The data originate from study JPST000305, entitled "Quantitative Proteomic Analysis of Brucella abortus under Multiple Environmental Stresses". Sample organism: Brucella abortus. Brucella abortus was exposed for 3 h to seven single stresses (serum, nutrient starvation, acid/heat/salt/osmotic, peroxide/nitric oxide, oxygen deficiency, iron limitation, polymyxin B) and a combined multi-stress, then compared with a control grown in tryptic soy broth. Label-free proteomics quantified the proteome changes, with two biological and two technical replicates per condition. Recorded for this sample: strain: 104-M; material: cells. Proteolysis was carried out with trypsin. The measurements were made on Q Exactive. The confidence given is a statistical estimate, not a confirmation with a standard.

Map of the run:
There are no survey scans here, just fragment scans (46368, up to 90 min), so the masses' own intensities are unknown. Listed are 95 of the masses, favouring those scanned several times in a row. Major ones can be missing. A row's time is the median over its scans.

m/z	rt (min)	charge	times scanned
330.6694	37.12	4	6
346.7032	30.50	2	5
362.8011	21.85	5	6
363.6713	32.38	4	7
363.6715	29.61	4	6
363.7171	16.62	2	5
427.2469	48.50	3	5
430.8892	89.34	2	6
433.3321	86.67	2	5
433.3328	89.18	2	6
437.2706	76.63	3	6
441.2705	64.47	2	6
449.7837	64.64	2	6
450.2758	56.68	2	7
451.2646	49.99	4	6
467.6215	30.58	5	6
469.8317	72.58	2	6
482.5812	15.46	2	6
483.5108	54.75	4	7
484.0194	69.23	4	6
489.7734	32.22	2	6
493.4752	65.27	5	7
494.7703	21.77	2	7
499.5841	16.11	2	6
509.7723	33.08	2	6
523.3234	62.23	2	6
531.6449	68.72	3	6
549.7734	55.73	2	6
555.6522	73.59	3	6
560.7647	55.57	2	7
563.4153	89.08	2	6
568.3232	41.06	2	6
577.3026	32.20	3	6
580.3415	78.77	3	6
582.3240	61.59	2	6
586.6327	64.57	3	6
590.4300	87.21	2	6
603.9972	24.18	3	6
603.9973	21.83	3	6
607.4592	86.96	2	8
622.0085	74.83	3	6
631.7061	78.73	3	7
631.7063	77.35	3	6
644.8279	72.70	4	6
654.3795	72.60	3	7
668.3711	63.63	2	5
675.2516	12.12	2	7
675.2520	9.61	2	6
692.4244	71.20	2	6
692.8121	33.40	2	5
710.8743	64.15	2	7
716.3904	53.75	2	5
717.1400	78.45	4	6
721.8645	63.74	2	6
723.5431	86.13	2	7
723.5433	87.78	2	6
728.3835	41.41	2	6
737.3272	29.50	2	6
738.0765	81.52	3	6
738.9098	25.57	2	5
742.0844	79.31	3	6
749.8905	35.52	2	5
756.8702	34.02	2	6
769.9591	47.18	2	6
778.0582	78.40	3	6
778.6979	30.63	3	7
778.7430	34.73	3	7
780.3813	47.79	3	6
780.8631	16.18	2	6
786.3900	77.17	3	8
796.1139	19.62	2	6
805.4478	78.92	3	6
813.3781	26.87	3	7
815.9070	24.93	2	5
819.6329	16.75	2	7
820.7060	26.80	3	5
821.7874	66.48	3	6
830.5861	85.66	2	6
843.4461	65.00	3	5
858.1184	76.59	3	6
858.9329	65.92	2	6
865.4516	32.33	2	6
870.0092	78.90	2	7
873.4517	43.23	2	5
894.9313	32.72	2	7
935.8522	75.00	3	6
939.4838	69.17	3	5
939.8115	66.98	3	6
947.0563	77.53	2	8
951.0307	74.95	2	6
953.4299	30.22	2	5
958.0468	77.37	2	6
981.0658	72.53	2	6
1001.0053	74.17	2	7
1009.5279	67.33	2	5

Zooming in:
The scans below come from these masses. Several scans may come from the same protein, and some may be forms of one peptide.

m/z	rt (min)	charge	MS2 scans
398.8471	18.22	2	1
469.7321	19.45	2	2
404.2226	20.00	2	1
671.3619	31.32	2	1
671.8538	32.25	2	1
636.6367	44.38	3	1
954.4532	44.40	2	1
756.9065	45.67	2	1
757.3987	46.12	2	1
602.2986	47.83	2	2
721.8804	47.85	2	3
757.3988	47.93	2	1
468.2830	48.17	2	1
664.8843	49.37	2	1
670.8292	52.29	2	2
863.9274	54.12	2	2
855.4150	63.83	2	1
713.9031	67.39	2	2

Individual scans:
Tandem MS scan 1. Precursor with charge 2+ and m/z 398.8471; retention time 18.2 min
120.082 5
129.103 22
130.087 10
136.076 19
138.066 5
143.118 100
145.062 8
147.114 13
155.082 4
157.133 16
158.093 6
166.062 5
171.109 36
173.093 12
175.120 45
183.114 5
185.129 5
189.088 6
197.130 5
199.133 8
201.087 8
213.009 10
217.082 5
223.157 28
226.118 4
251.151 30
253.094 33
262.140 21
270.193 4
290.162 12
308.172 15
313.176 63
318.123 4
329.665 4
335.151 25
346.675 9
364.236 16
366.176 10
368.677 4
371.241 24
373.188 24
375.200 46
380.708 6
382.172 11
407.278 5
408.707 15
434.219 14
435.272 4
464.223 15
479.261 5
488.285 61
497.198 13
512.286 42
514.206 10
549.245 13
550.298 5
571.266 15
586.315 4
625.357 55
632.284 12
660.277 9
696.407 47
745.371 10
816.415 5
Fragment assignments: no ion series assigned
Possible identities: no confident match

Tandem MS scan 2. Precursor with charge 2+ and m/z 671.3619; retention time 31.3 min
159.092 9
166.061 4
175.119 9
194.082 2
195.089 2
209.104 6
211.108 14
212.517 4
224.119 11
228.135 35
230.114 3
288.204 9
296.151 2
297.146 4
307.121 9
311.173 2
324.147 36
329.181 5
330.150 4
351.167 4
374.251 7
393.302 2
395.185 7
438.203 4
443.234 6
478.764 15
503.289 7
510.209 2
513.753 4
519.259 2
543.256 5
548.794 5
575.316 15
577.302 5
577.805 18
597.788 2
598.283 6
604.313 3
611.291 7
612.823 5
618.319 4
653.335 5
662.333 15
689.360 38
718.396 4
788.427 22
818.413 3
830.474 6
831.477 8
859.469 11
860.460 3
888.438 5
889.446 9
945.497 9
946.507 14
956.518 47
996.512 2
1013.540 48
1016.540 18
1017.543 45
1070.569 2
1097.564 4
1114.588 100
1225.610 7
Fragment assignments: y1 = 175.119; b2-NH3 = 211.108; b2 = 228.135; int QT = 230.114; y2 = 288.204; b3-H2O = 311.173; b3 = 329.181; y9++ = 478.764; y11-H2O++ = 548.794; y5 = 575.316; y12-H2O++ = 612.823; y6 = 689.360; y7 = 788.427; y8 = 859.469; y9 = 956.518; y10-NH3 = 996.512; y10 = 1013.540; y11-NH3 = 1097.564; y11 = 1114.588; y12-NH3 = 1225.610
Possible identities: {"VQTGPAVNGTELR": "very high"}
Protein: DUF2291 domain-containing protein (BruAb2_0370, Q578Y3)

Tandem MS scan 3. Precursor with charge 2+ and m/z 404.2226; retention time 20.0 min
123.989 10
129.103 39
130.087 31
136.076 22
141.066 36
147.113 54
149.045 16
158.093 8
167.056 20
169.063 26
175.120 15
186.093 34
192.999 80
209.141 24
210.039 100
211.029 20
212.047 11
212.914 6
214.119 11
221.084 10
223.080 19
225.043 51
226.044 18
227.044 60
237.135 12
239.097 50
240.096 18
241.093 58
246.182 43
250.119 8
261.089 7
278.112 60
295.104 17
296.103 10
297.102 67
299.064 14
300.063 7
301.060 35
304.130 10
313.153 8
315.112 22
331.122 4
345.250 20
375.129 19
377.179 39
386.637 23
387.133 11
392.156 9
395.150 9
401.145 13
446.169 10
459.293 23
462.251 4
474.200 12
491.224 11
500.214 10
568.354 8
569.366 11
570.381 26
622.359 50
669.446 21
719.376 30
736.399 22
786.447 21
Fragment assignments: y1-H2O = 129.103; y1-NH3 = 130.087; immonium Y = 136.076; y1 = 147.113; a2 = 158.093; b2-NH3 = 169.063; y2 = 246.182; y3 = 345.250; int YNV = 377.179; int NYN = 392.156; b4-NH3 = 446.169; y4 = 459.293; int NYNV = 491.224; y5 = 622.359; y6-NH3 = 719.376; y6 = 736.399
Possible identities: {"ANYNVVK": "very high"}
Protein: DUF2291 domain-containing protein (BruAb2_0370, Q578Y3)

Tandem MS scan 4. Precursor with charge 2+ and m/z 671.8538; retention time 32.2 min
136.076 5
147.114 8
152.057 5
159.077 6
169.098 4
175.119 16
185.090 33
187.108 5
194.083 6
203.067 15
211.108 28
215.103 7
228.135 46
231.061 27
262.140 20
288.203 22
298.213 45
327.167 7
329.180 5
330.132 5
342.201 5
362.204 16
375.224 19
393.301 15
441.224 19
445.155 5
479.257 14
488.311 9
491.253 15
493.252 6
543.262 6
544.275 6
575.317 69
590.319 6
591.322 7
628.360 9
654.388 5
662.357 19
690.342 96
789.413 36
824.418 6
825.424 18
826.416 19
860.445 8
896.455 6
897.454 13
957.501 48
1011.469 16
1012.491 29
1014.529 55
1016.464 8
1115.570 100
Against scan 2, the neutral mass is about 0.98 Da heavier. The peaks in common include that scan's b2, b3, y1, y2 and y5. Moved by the same mass, divided by the ion's charge: scan 2's y6 to 690.342, y7 to 789.413, y8 to 860.445, y9 to 957.501, y9++ to 479.257.
Fragment assignments: int TG = 159.077; int PA = 169.098; y1 = 175.119; int VN[+0.9840]-CO = 187.108; b2-NH3 = 211.108; int VN[+0.9840] = 215.103; b2 = 228.135; y2 = 288.203; int TGPA = 327.167; b3 = 329.180; y9++ = 479.257; y5 = 575.317; y6 = 690.342; y7 = 789.413; y8 = 860.445; y9 = 957.501; y10 = 1014.529; y11 = 1115.570
Possible identities: {"VQTGPAVN[+0.9840]GTELR": "very high"}
Protein: DUF2291 domain-containing protein (BruAb2_0370, Q578Y3)

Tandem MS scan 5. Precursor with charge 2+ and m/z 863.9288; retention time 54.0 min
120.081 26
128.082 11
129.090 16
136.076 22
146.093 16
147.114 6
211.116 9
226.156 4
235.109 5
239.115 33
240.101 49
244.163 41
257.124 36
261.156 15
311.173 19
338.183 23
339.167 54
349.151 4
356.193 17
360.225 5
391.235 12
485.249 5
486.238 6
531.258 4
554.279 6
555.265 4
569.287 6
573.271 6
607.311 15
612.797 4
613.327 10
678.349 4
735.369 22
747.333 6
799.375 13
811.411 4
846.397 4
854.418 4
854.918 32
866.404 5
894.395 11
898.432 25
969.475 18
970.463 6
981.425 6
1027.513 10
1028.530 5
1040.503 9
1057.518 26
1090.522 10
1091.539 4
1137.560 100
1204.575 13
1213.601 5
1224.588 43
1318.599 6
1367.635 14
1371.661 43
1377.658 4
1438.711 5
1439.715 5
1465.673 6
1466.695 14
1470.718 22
Fragment assignments: immonium F = 120.081; immonium Y = 136.076; y1 = 147.114; y2-H2O = 226.156; int FS = 235.109; b2-H2O = 239.115; b2-NH3 = 240.101; y2 = 244.163; b2 = 257.124; b3-H2O = 338.183; b3-NH3 = 339.167; b3 = 356.193; y3 = 391.235; b4-H2O = 485.249; b4-NH3 = 486.238; int PAAYGA = 531.258; y11++ = 569.287; b5-NH3 = 573.271; y5 = 607.311; y12++ = 612.797; y6 = 678.349; y7 = 735.369; b8-H2O = 811.411; precursor-H2O++ = 854.918; y8 = 898.432; y9 = 969.475; y10 = 1040.503; y11 = 1137.560; y12 = 1224.588; b13-H2O = 1318.599; y13 = 1371.661; b14-H2O = 1465.673; y14 = 1470.718
Possible identities: {"QQVFSPAAYGASEFPK": "very high"}
Protein: DUF2291 domain-containing protein (BruAb2_0370, Q578Y3)

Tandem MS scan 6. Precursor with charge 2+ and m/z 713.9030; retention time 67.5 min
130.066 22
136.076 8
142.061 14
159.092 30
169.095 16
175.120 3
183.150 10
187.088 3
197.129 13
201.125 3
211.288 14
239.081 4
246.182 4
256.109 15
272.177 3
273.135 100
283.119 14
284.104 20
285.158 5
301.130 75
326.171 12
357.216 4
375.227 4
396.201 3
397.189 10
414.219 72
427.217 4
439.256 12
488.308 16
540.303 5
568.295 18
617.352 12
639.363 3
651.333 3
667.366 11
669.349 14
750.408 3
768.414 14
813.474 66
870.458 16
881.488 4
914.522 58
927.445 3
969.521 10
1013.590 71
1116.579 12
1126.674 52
Fragment assignments: immonium W = 159.092; int PV = 197.129; int VT = 201.125; y2 = 246.182; a2 = 273.135; b2-H2O = 283.119; b2-NH3 = 284.104; b2 = 301.130; int PVE = 326.171; y3-H2O = 357.216; y3 = 375.227; b3-H2O = 396.201; b3-NH3 = 397.189; int TPVE = 427.217; int PVEL = 439.256; y4 = 488.308; int PVELE = 568.295; y5 = 617.352; int PVELEV = 667.366; y7 = 813.474; y8 = 914.522; y9 = 1013.590; y10 = 1126.674
Possible identities: {"NWLVTPVELEVK": "very high"}
Protein: DUF2291 domain-containing protein (BruAb2_0370, Q578Y3)

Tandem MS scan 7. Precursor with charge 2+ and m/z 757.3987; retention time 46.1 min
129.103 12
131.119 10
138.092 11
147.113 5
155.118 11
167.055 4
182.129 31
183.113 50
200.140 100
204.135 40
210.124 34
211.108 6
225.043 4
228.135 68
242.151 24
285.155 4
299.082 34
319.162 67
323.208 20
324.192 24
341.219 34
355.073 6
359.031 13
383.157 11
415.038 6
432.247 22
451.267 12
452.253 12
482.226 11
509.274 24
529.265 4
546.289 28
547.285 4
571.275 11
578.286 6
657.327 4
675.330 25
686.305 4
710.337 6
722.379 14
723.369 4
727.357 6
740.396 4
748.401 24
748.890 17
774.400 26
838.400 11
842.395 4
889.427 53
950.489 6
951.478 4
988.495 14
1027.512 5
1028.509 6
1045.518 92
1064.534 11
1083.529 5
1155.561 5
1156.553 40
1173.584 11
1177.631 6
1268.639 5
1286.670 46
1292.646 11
Fragment assignments: y1-H2O = 129.103; y1 = 147.113; a2 = 200.140; y2 = 204.135; b2-H2O = 210.124; b2-NH3 = 211.108; b2 = 228.135; int LQ = 242.151; int QGV = 285.155; y3 = 319.162; b3-H2O = 323.208; b3-NH3 = 324.192; b3 = 341.219; y4 = 432.247; b4-H2O = 451.267; b4-NH3 = 452.253; b5-NH3 = 509.274; y5-NH3 = 529.265; y5 = 546.289; y11-H2O++ = 578.286; y6-H2O = 657.327; y6 = 675.330; b7-H2O = 722.379; b7-NH3 = 723.369; b7 = 740.396; precursor-NH3++ = 748.890; y7 = 774.400; y8 = 889.427; b9-H2O = 950.489; b9-NH3 = 951.478; y9 = 988.495; y10-H2O = 1027.512; y10 = 1045.518; b10-H2O = 1064.534; y11-H2O = 1155.561; y11-NH3 = 1156.553; y11 = 1173.584; b11-H2O = 1177.631; y12 = 1286.670; b12-H2O = 1292.646
Possible identities: {"QVLQGVDVENLN[+0.9840]GK": "very high"}
Protein: DUF2291 domain-containing protein (BruAb2_0370, Q578Y3)

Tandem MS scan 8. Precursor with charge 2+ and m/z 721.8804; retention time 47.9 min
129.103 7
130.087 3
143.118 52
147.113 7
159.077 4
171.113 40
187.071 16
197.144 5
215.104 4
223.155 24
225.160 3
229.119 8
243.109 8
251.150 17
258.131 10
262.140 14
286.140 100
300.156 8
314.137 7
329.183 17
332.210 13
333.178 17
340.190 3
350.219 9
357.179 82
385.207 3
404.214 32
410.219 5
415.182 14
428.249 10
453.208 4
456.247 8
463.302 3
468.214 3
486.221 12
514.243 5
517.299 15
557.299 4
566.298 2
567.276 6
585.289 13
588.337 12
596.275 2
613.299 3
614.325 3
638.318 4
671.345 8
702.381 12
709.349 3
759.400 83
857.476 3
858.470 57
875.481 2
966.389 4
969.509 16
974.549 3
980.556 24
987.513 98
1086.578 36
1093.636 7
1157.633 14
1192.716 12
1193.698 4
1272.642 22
Fragment assignments: y1-H2O = 129.103; y1-NH3 = 130.087; a2 = 143.118; y1 = 147.113; int DA-CO = 159.077; b2 = 171.113; int DA = 187.071; int VD = 215.104; int VE = 229.119; int GNA = 243.109; y2 = 262.140; b3 = 286.140; int AVE = 300.156; a4 = 329.183; y3 = 333.178; b4 = 357.179; int VDAV = 385.207; y4 = 404.214; int DAVE = 415.182; a5 = 428.249; b5 = 456.247; y5 = 517.299; b6-H2O = 567.276; b6 = 585.289; y6 = 588.337; y7 = 702.381; y8 = 759.400; y9 = 858.470; y10-H2O = 969.509; y10 = 987.513; y11 = 1086.578; y13 = 1272.642
Possible identities: {"AVDAVEVGNALAADK": "very high"}
Protein: DUF2291 domain-containing protein (BruAb2_0370, Q578Y3)

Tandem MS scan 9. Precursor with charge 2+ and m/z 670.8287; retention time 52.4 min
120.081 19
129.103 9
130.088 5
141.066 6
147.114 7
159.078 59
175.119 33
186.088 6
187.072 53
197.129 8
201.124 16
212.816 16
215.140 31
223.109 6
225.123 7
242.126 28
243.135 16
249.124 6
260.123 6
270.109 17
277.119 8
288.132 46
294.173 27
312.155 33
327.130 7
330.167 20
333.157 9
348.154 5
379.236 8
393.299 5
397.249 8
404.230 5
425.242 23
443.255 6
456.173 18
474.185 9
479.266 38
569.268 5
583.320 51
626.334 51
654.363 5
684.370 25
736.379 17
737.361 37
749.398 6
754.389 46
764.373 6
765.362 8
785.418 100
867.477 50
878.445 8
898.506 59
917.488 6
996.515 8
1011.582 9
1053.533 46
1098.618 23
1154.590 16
Fragment assignments: immonium F = 120.081; y1-H2O = 129.103; y1-NH3 = 130.088; y1 = 147.114; a2 = 159.078; int GQ = 186.088; b2 = 187.072; a3 = 260.123; b3-H2O = 270.109; b4-H2O = 327.130; int QFG = 333.157; y3-H2O = 404.230; b5-H2O = 456.173; b5 = 474.185; y4 = 479.266; b6-H2O = 569.268; y5 = 626.334; y6-NH3 = 737.361; y6 = 754.389; y7 = 867.477; y8 = 996.515; y9 = 1053.533; y10 = 1154.590
Possible identities: {"DATGEIQFGQFK": "very high"}
Protein: DUF2291 domain-containing protein (BruAb2_0370, Q578Y3)
Further peaks fit a co-eluting peptide: ELSLITTPPVDR (2+, m/z 670.88): y1 = 175.119; b2 = 243.135; b3 = 330.167; b4 = 443.255; y5 = 583.320; y6 = 684.370; y7 = 785.418; y8 = 898.506; y9 = 1011.582; y10 = 1098.618

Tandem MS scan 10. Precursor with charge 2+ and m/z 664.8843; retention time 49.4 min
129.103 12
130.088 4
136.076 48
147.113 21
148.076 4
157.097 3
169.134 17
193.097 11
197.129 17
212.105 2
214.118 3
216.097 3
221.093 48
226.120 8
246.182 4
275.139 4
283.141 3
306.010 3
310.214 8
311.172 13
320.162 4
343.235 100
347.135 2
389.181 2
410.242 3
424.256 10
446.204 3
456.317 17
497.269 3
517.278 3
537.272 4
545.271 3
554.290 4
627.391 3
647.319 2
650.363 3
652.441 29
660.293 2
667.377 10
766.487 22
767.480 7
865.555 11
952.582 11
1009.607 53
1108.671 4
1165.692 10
Fragment assignments: y1-H2O = 129.103; y1-NH3 = 130.088; immonium Y = 136.076; y1 = 147.113; int GV = 157.097; int PV-CO = 169.134; a2 = 193.097; int PV = 197.129; int NP = 212.105; int VN = 214.118; b2 = 221.093; y2 = 246.182; int PVI = 310.214; int VNP = 311.172; b3 = 320.162; y3 = 343.235; int VNPV = 410.242; int NPVI = 424.256; b5-H2O = 446.204; y4 = 456.317; b6-H2O = 545.271; y6 = 652.441; y7 = 766.487; y8 = 865.555; y9 = 952.582; y10 = 1009.607; y11 = 1108.671; y12 = 1165.692
Possible identities: {"YGVGSVNPVIPVK": "very high"}
Protein: DUF2291 domain-containing protein (BruAb2_0370, Q578Y3)

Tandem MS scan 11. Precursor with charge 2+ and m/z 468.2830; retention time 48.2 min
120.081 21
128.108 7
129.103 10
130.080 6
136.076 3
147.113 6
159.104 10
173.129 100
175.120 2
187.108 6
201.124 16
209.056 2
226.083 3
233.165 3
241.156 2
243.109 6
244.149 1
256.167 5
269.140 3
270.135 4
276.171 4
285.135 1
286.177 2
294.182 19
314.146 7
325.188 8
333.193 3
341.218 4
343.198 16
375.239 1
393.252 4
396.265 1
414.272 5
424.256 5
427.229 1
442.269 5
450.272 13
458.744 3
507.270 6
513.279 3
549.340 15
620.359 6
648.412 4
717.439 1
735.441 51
Fragment assignments: immonium F = 120.081; y1-H2O = 129.103; y1 = 147.113; a2 = 173.129; int VS = 187.108; b2 = 201.124; int VVG = 256.167; y2-H2O = 276.171; int VSV = 286.177; y2 = 294.182; int SVVG = 343.198; y3-H2O = 375.239; y3 = 393.252; y4 = 450.272; y5 = 549.340; y6 = 648.412; y7 = 735.441
Possible identities: {"TVSVVGVFK": "very high"}
Protein: DUF2291 domain-containing protein (BruAb2_0370, Q578Y3)

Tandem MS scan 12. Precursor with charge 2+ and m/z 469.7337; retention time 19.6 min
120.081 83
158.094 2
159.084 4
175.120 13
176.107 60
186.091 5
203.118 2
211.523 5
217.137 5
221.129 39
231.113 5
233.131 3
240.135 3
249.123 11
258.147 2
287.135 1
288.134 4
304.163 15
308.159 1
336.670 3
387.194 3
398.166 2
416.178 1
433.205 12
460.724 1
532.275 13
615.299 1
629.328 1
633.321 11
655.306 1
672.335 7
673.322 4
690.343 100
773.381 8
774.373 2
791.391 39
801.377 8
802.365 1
Fragment assignments: immonium F = 120.081; y1-NH3 = 158.094; y1 = 175.120; a2 = 221.129; b2-H2O = 231.113; int GTV-H2O = 240.135; b2 = 249.123; int GTV = 258.147; y2-NH3 = 287.135; b3-H2O = 288.134; y2 = 304.163; y5-H2O++ = 308.159; y6-H2O++ = 336.670; y7-H2O++ = 387.194; y3-NH3 = 416.178; y3 = 433.205; precursor-H2O++ = 460.724; y4 = 532.275; y5 = 633.321; y6-H2O = 672.335; y6-NH3 = 673.322; y6 = 690.343; y7-H2O = 773.381; y7 = 791.391
Possible identities: {"FTGTVEER": "very high"}
Protein: DUF2291 domain-containing protein (BruAb2_0370, Q578Y3)

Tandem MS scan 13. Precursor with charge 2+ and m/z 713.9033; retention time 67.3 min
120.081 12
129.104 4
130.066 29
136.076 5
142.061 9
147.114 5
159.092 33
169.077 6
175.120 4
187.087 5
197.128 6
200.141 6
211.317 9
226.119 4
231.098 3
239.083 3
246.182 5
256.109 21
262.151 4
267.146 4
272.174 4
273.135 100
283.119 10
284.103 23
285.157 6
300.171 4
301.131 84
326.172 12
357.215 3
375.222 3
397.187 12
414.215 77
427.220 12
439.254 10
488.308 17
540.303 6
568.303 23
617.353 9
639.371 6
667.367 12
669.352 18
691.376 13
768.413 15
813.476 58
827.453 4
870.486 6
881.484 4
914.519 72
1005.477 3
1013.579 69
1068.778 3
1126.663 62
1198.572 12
Same precursor as scan 6 and at about the same time. Shared peaks include scan 6's y2, y3, y4, y5, y7, y8, y9 and y10.
Fragment assignments: y1-H2O = 129.104; y1 = 147.114; immonium W = 159.092; int PV = 197.128; y2 = 246.182; a2 = 273.135; b2-H2O = 283.119; b2-NH3 = 284.103; int WL = 300.171; b2 = 301.131; int PVE = 326.172; y3-H2O = 357.215; y3 = 375.222; b3-NH3 = 397.187; b3 = 414.215; int TPVE = 427.220; int PVEL = 439.254; y4 = 488.308; int PVELE = 568.303; y5 = 617.353; int PVELEV = 667.367; y7 = 813.476; y8 = 914.519; y9 = 1013.579; y10 = 1126.663
Possible identities: {"NWLVTPVELEVK": "very high"}
Protein: DUF2291 domain-containing protein (BruAb2_0370, Q578Y3)

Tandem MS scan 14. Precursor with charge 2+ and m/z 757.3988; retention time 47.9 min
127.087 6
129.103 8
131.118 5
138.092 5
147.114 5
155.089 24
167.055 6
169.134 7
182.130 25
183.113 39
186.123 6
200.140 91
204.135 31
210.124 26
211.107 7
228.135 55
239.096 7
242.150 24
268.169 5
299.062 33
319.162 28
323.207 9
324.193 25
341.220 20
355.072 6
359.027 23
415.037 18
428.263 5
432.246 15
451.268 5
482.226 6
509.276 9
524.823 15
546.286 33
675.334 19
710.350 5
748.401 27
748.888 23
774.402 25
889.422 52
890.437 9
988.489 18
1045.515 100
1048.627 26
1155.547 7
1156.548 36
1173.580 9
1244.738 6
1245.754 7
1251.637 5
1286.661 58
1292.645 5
Same precursor as scan 7, but 2 min later. Shared peaks include scan 7's y5, y6, y7, y8, y9, y10, y11 and y12.
Fragment assignments: y1-H2O = 129.103; y1 = 147.114; y2-H2O = 186.123; a2 = 200.140; y2 = 204.135; b2-H2O = 210.124; b2-NH3 = 211.107; b2 = 228.135; int LQ = 242.150; y3 = 319.162; b3-H2O = 323.207; b3-NH3 = 324.193; b3 = 341.220; y4 = 432.246; b4-H2O = 451.268; b5-NH3 = 509.276; y5 = 546.286; y6 = 675.334; precursor-H2O++ = 748.401; precursor-NH3++ = 748.888; y7 = 774.402; y8 = 889.422; y9 = 988.489; y10 = 1045.515; y11-NH3 = 1156.548; y11 = 1173.580; y12 = 1286.661; b12-H2O = 1292.645
Possible identities: {"QVLQGVDVENLN[+0.9840]GK": "very high"}
Protein: DUF2291 domain-containing protein (BruAb2_0370, Q578Y3)

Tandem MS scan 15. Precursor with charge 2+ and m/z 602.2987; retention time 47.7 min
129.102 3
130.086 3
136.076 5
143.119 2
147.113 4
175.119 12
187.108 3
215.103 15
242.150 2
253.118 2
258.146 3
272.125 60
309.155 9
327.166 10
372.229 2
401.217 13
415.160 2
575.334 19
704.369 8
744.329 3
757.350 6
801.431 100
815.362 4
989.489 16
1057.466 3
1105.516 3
Fragment assignments: y1 = 175.119; a2 = 187.108; b2 = 215.103; b3 = 272.125; y7++ = 401.217; y5 = 575.334; y6 = 704.369; y7 = 801.431; y9 = 989.489
Possible identities: {"VDGMPEGMVIR": "very high"}
Protein: DUF2291 domain-containing protein (BruAb2_0370, Q578Y3)

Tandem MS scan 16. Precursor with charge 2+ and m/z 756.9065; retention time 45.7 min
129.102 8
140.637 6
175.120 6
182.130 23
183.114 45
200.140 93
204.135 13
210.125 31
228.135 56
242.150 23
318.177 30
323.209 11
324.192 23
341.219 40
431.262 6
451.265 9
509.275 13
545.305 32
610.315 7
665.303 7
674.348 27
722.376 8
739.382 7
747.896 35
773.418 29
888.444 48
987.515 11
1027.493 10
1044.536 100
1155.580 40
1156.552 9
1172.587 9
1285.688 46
Relative to scan 7, this peptide measures about 0.98 Da lighter. Shared peaks include scan 7's b2, b3 and y2. Moved by the same mass: scan 7's y3 to 318.177, y4 to 431.262, y5 to 545.305, y6 to 674.348, y7 to 773.418.
Fragment assignments: y1-H2O = 129.102; a2 = 200.140; y2 = 204.135; b2-H2O = 210.125; b2 = 228.135; int LQ = 242.150; y3 = 318.177; b3-H2O = 323.209; b3-NH3 = 324.192; b3 = 341.219; y4 = 431.262; b4-H2O = 451.265; b5-NH3 = 509.275; y5 = 545.305; y6 = 674.348; precursor-H2O++ = 747.896; y7 = 773.418; y8 = 888.444; y9 = 987.515; y10 = 1044.536; y11 = 1172.587; y12 = 1285.688
Possible identities: {"QVLQGVDVENLNGK": "very high"}
Protein: DUF2291 domain-containing protein (BruAb2_0370, Q578Y3)

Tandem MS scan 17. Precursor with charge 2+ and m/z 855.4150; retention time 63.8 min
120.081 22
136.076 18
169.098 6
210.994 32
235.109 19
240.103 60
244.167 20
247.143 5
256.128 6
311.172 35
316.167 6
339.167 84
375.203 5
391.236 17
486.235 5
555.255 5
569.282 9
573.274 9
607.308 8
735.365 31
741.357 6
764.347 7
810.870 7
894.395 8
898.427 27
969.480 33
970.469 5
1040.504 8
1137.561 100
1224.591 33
Compared with scan 5, the neutral mass is about 17.03 Da lighter. Recurring here: that scan's y5, y7, y8, y9, y10, y11, y11++ and y12. Shifted by that mass: scan 5's b3 to 339.167.
Fragment assignments: immonium F = 120.081; immonium Y = 136.076; int PA = 169.098; int FS = 235.109; y2 = 244.167; int VF = 247.143; int SPA = 256.128; a3 = 311.172; b3 = 339.167; int QVF = 375.203; y3 = 391.236; b4 = 486.235; b5-H2O = 555.255; y11++ = 569.282; b5 = 573.274; y5 = 607.308; y7 = 735.365; b7 = 741.357; y8 = 898.427; y9 = 969.480; y10 = 1040.504; y11 = 1137.561; y12 = 1224.591
Possible identities: {"[-17.0265]-QQVFSPAAYGASEFPK": "very high"}
Protein: DUF2291 domain-containing protein (BruAb2_0370, Q578Y3)

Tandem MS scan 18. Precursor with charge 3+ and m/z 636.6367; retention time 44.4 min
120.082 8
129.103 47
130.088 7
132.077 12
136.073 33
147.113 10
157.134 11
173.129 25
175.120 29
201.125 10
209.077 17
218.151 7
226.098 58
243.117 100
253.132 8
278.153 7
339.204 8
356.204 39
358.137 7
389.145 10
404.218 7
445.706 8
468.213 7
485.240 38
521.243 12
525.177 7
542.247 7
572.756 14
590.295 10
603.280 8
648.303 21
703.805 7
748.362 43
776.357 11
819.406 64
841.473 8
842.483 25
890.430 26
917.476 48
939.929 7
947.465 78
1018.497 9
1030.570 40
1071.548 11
Fragment assignments: y1-H2O = 129.103; y1-NH3 = 130.088; immonium Y = 136.073; y1 = 147.113; y2 = 278.153; int NNE = 358.137; b4-NH3 = 468.213; b4 = 485.240; y4 = 521.243; b5 = 648.303; y6 = 748.362; b6 = 776.357; y7 = 819.406; y8 = 890.430; y9 = 947.465; y10 = 1018.497
Possible identities: {"NQIEYQNAGAALNNEMK": "very high"}
Protein: DUF2291 domain-containing protein (BruAb2_0370, Q578Y3)

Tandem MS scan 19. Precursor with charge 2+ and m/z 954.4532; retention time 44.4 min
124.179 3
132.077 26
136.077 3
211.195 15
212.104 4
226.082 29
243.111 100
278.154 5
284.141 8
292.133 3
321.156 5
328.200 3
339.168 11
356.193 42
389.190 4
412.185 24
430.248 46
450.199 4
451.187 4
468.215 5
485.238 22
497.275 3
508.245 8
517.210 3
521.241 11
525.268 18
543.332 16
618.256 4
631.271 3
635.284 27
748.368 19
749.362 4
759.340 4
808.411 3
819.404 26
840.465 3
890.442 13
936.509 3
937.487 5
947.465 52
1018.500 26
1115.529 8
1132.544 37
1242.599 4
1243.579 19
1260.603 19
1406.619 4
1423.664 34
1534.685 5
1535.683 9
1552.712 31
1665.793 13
Same neutral mass as scan 18, at another charge and at about the same time. Recurring here: scan 18's b4, y2, y4, y6, y7, y8, y9 and y10.
Fragment assignments: immonium Y = 136.077; b2-NH3 = 226.082; b2 = 243.111; y2 = 278.154; a3 = 328.200; b3-NH3 = 339.168; b3 = 356.193; y3-H2O = 389.190; b4-NH3 = 468.215; b4 = 485.238; y4 = 521.241; y5-NH3 = 618.256; b5-NH3 = 631.271; y5 = 635.284; y6 = 748.368; b6-NH3 = 759.340; y7 = 819.404; y8 = 890.442; y9 = 947.465; y10 = 1018.500; y11 = 1132.544; y12-H2O = 1242.599; y12-NH3 = 1243.579; y12 = 1260.603; y13 = 1423.664; y14-NH3 = 1535.683; y14 = 1552.712; y15 = 1665.793
Possible identities: {"NQIEYQNAGAALNNEMK": "very high"}
Protein: DUF2291 domain-containing protein (BruAb2_0370, Q578Y3)

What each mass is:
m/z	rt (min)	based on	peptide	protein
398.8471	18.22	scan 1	unknown	-
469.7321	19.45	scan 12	FTGTVEER	DUF2291 domain-containing protein (Q578Y3)
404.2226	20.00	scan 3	ANYNVVK	DUF2291 domain-containing protein (Q578Y3)
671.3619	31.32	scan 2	VQTGPAVNGTELR	DUF2291 domain-containing protein (Q578Y3)
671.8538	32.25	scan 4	VQTGPAVN[+0.9840]GTELR	DUF2291 domain-containing protein (Q578Y3)
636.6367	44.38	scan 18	NQIEYQNAGAALNNEMK	DUF2291 domain-containing protein (Q578Y3)
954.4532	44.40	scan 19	NQIEYQNAGAALNNEMK	DUF2291 domain-containing protein (Q578Y3)
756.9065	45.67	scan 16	QVLQGVDVENLNGK	DUF2291 domain-containing protein (Q578Y3)
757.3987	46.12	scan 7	QVLQGVDVENLN[+0.9840]GK	DUF2291 domain-containing protein (Q578Y3)
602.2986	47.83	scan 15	VDGMPEGMVIR	DUF2291 domain-containing protein (Q578Y3)
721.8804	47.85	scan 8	AVDAVEVGNALAADK	DUF2291 domain-containing protein (Q578Y3)
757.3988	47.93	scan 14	QVLQGVDVENLN[+0.9840]GK	DUF2291 domain-containing protein (Q578Y3)
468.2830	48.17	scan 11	TVSVVGVFK	DUF2291 domain-containing protein (Q578Y3)
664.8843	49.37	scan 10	YGVGSVNPVIPVK	DUF2291 domain-containing protein (Q578Y3)
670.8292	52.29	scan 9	DATGEIQFGQFK	DUF2291 domain-containing protein (Q578Y3)
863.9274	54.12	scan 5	QQVFSPAAYGASEFPK	DUF2291 domain-containing protein (Q578Y3)
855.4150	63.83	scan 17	[-17.0265]-QQVFSPAAYGASEFPK	DUF2291 domain-containing protein (Q578Y3)
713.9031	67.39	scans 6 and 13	NWLVTPVELEVK	DUF2291 domain-containing protein (Q578Y3)

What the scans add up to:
- Scans 2, 3, 4, 5, 6, 7, 8, 9, 10, 11, 12, 13, 14, 15, 16, 17, 18 and 19: 12 peptides of DUF2291 domain-containing protein (BruAb2_0370, Q578Y3). These scans cover residues 51-66, 75-89, 96-116, 118-177, 179-201 and 207-218 of its 218 residues.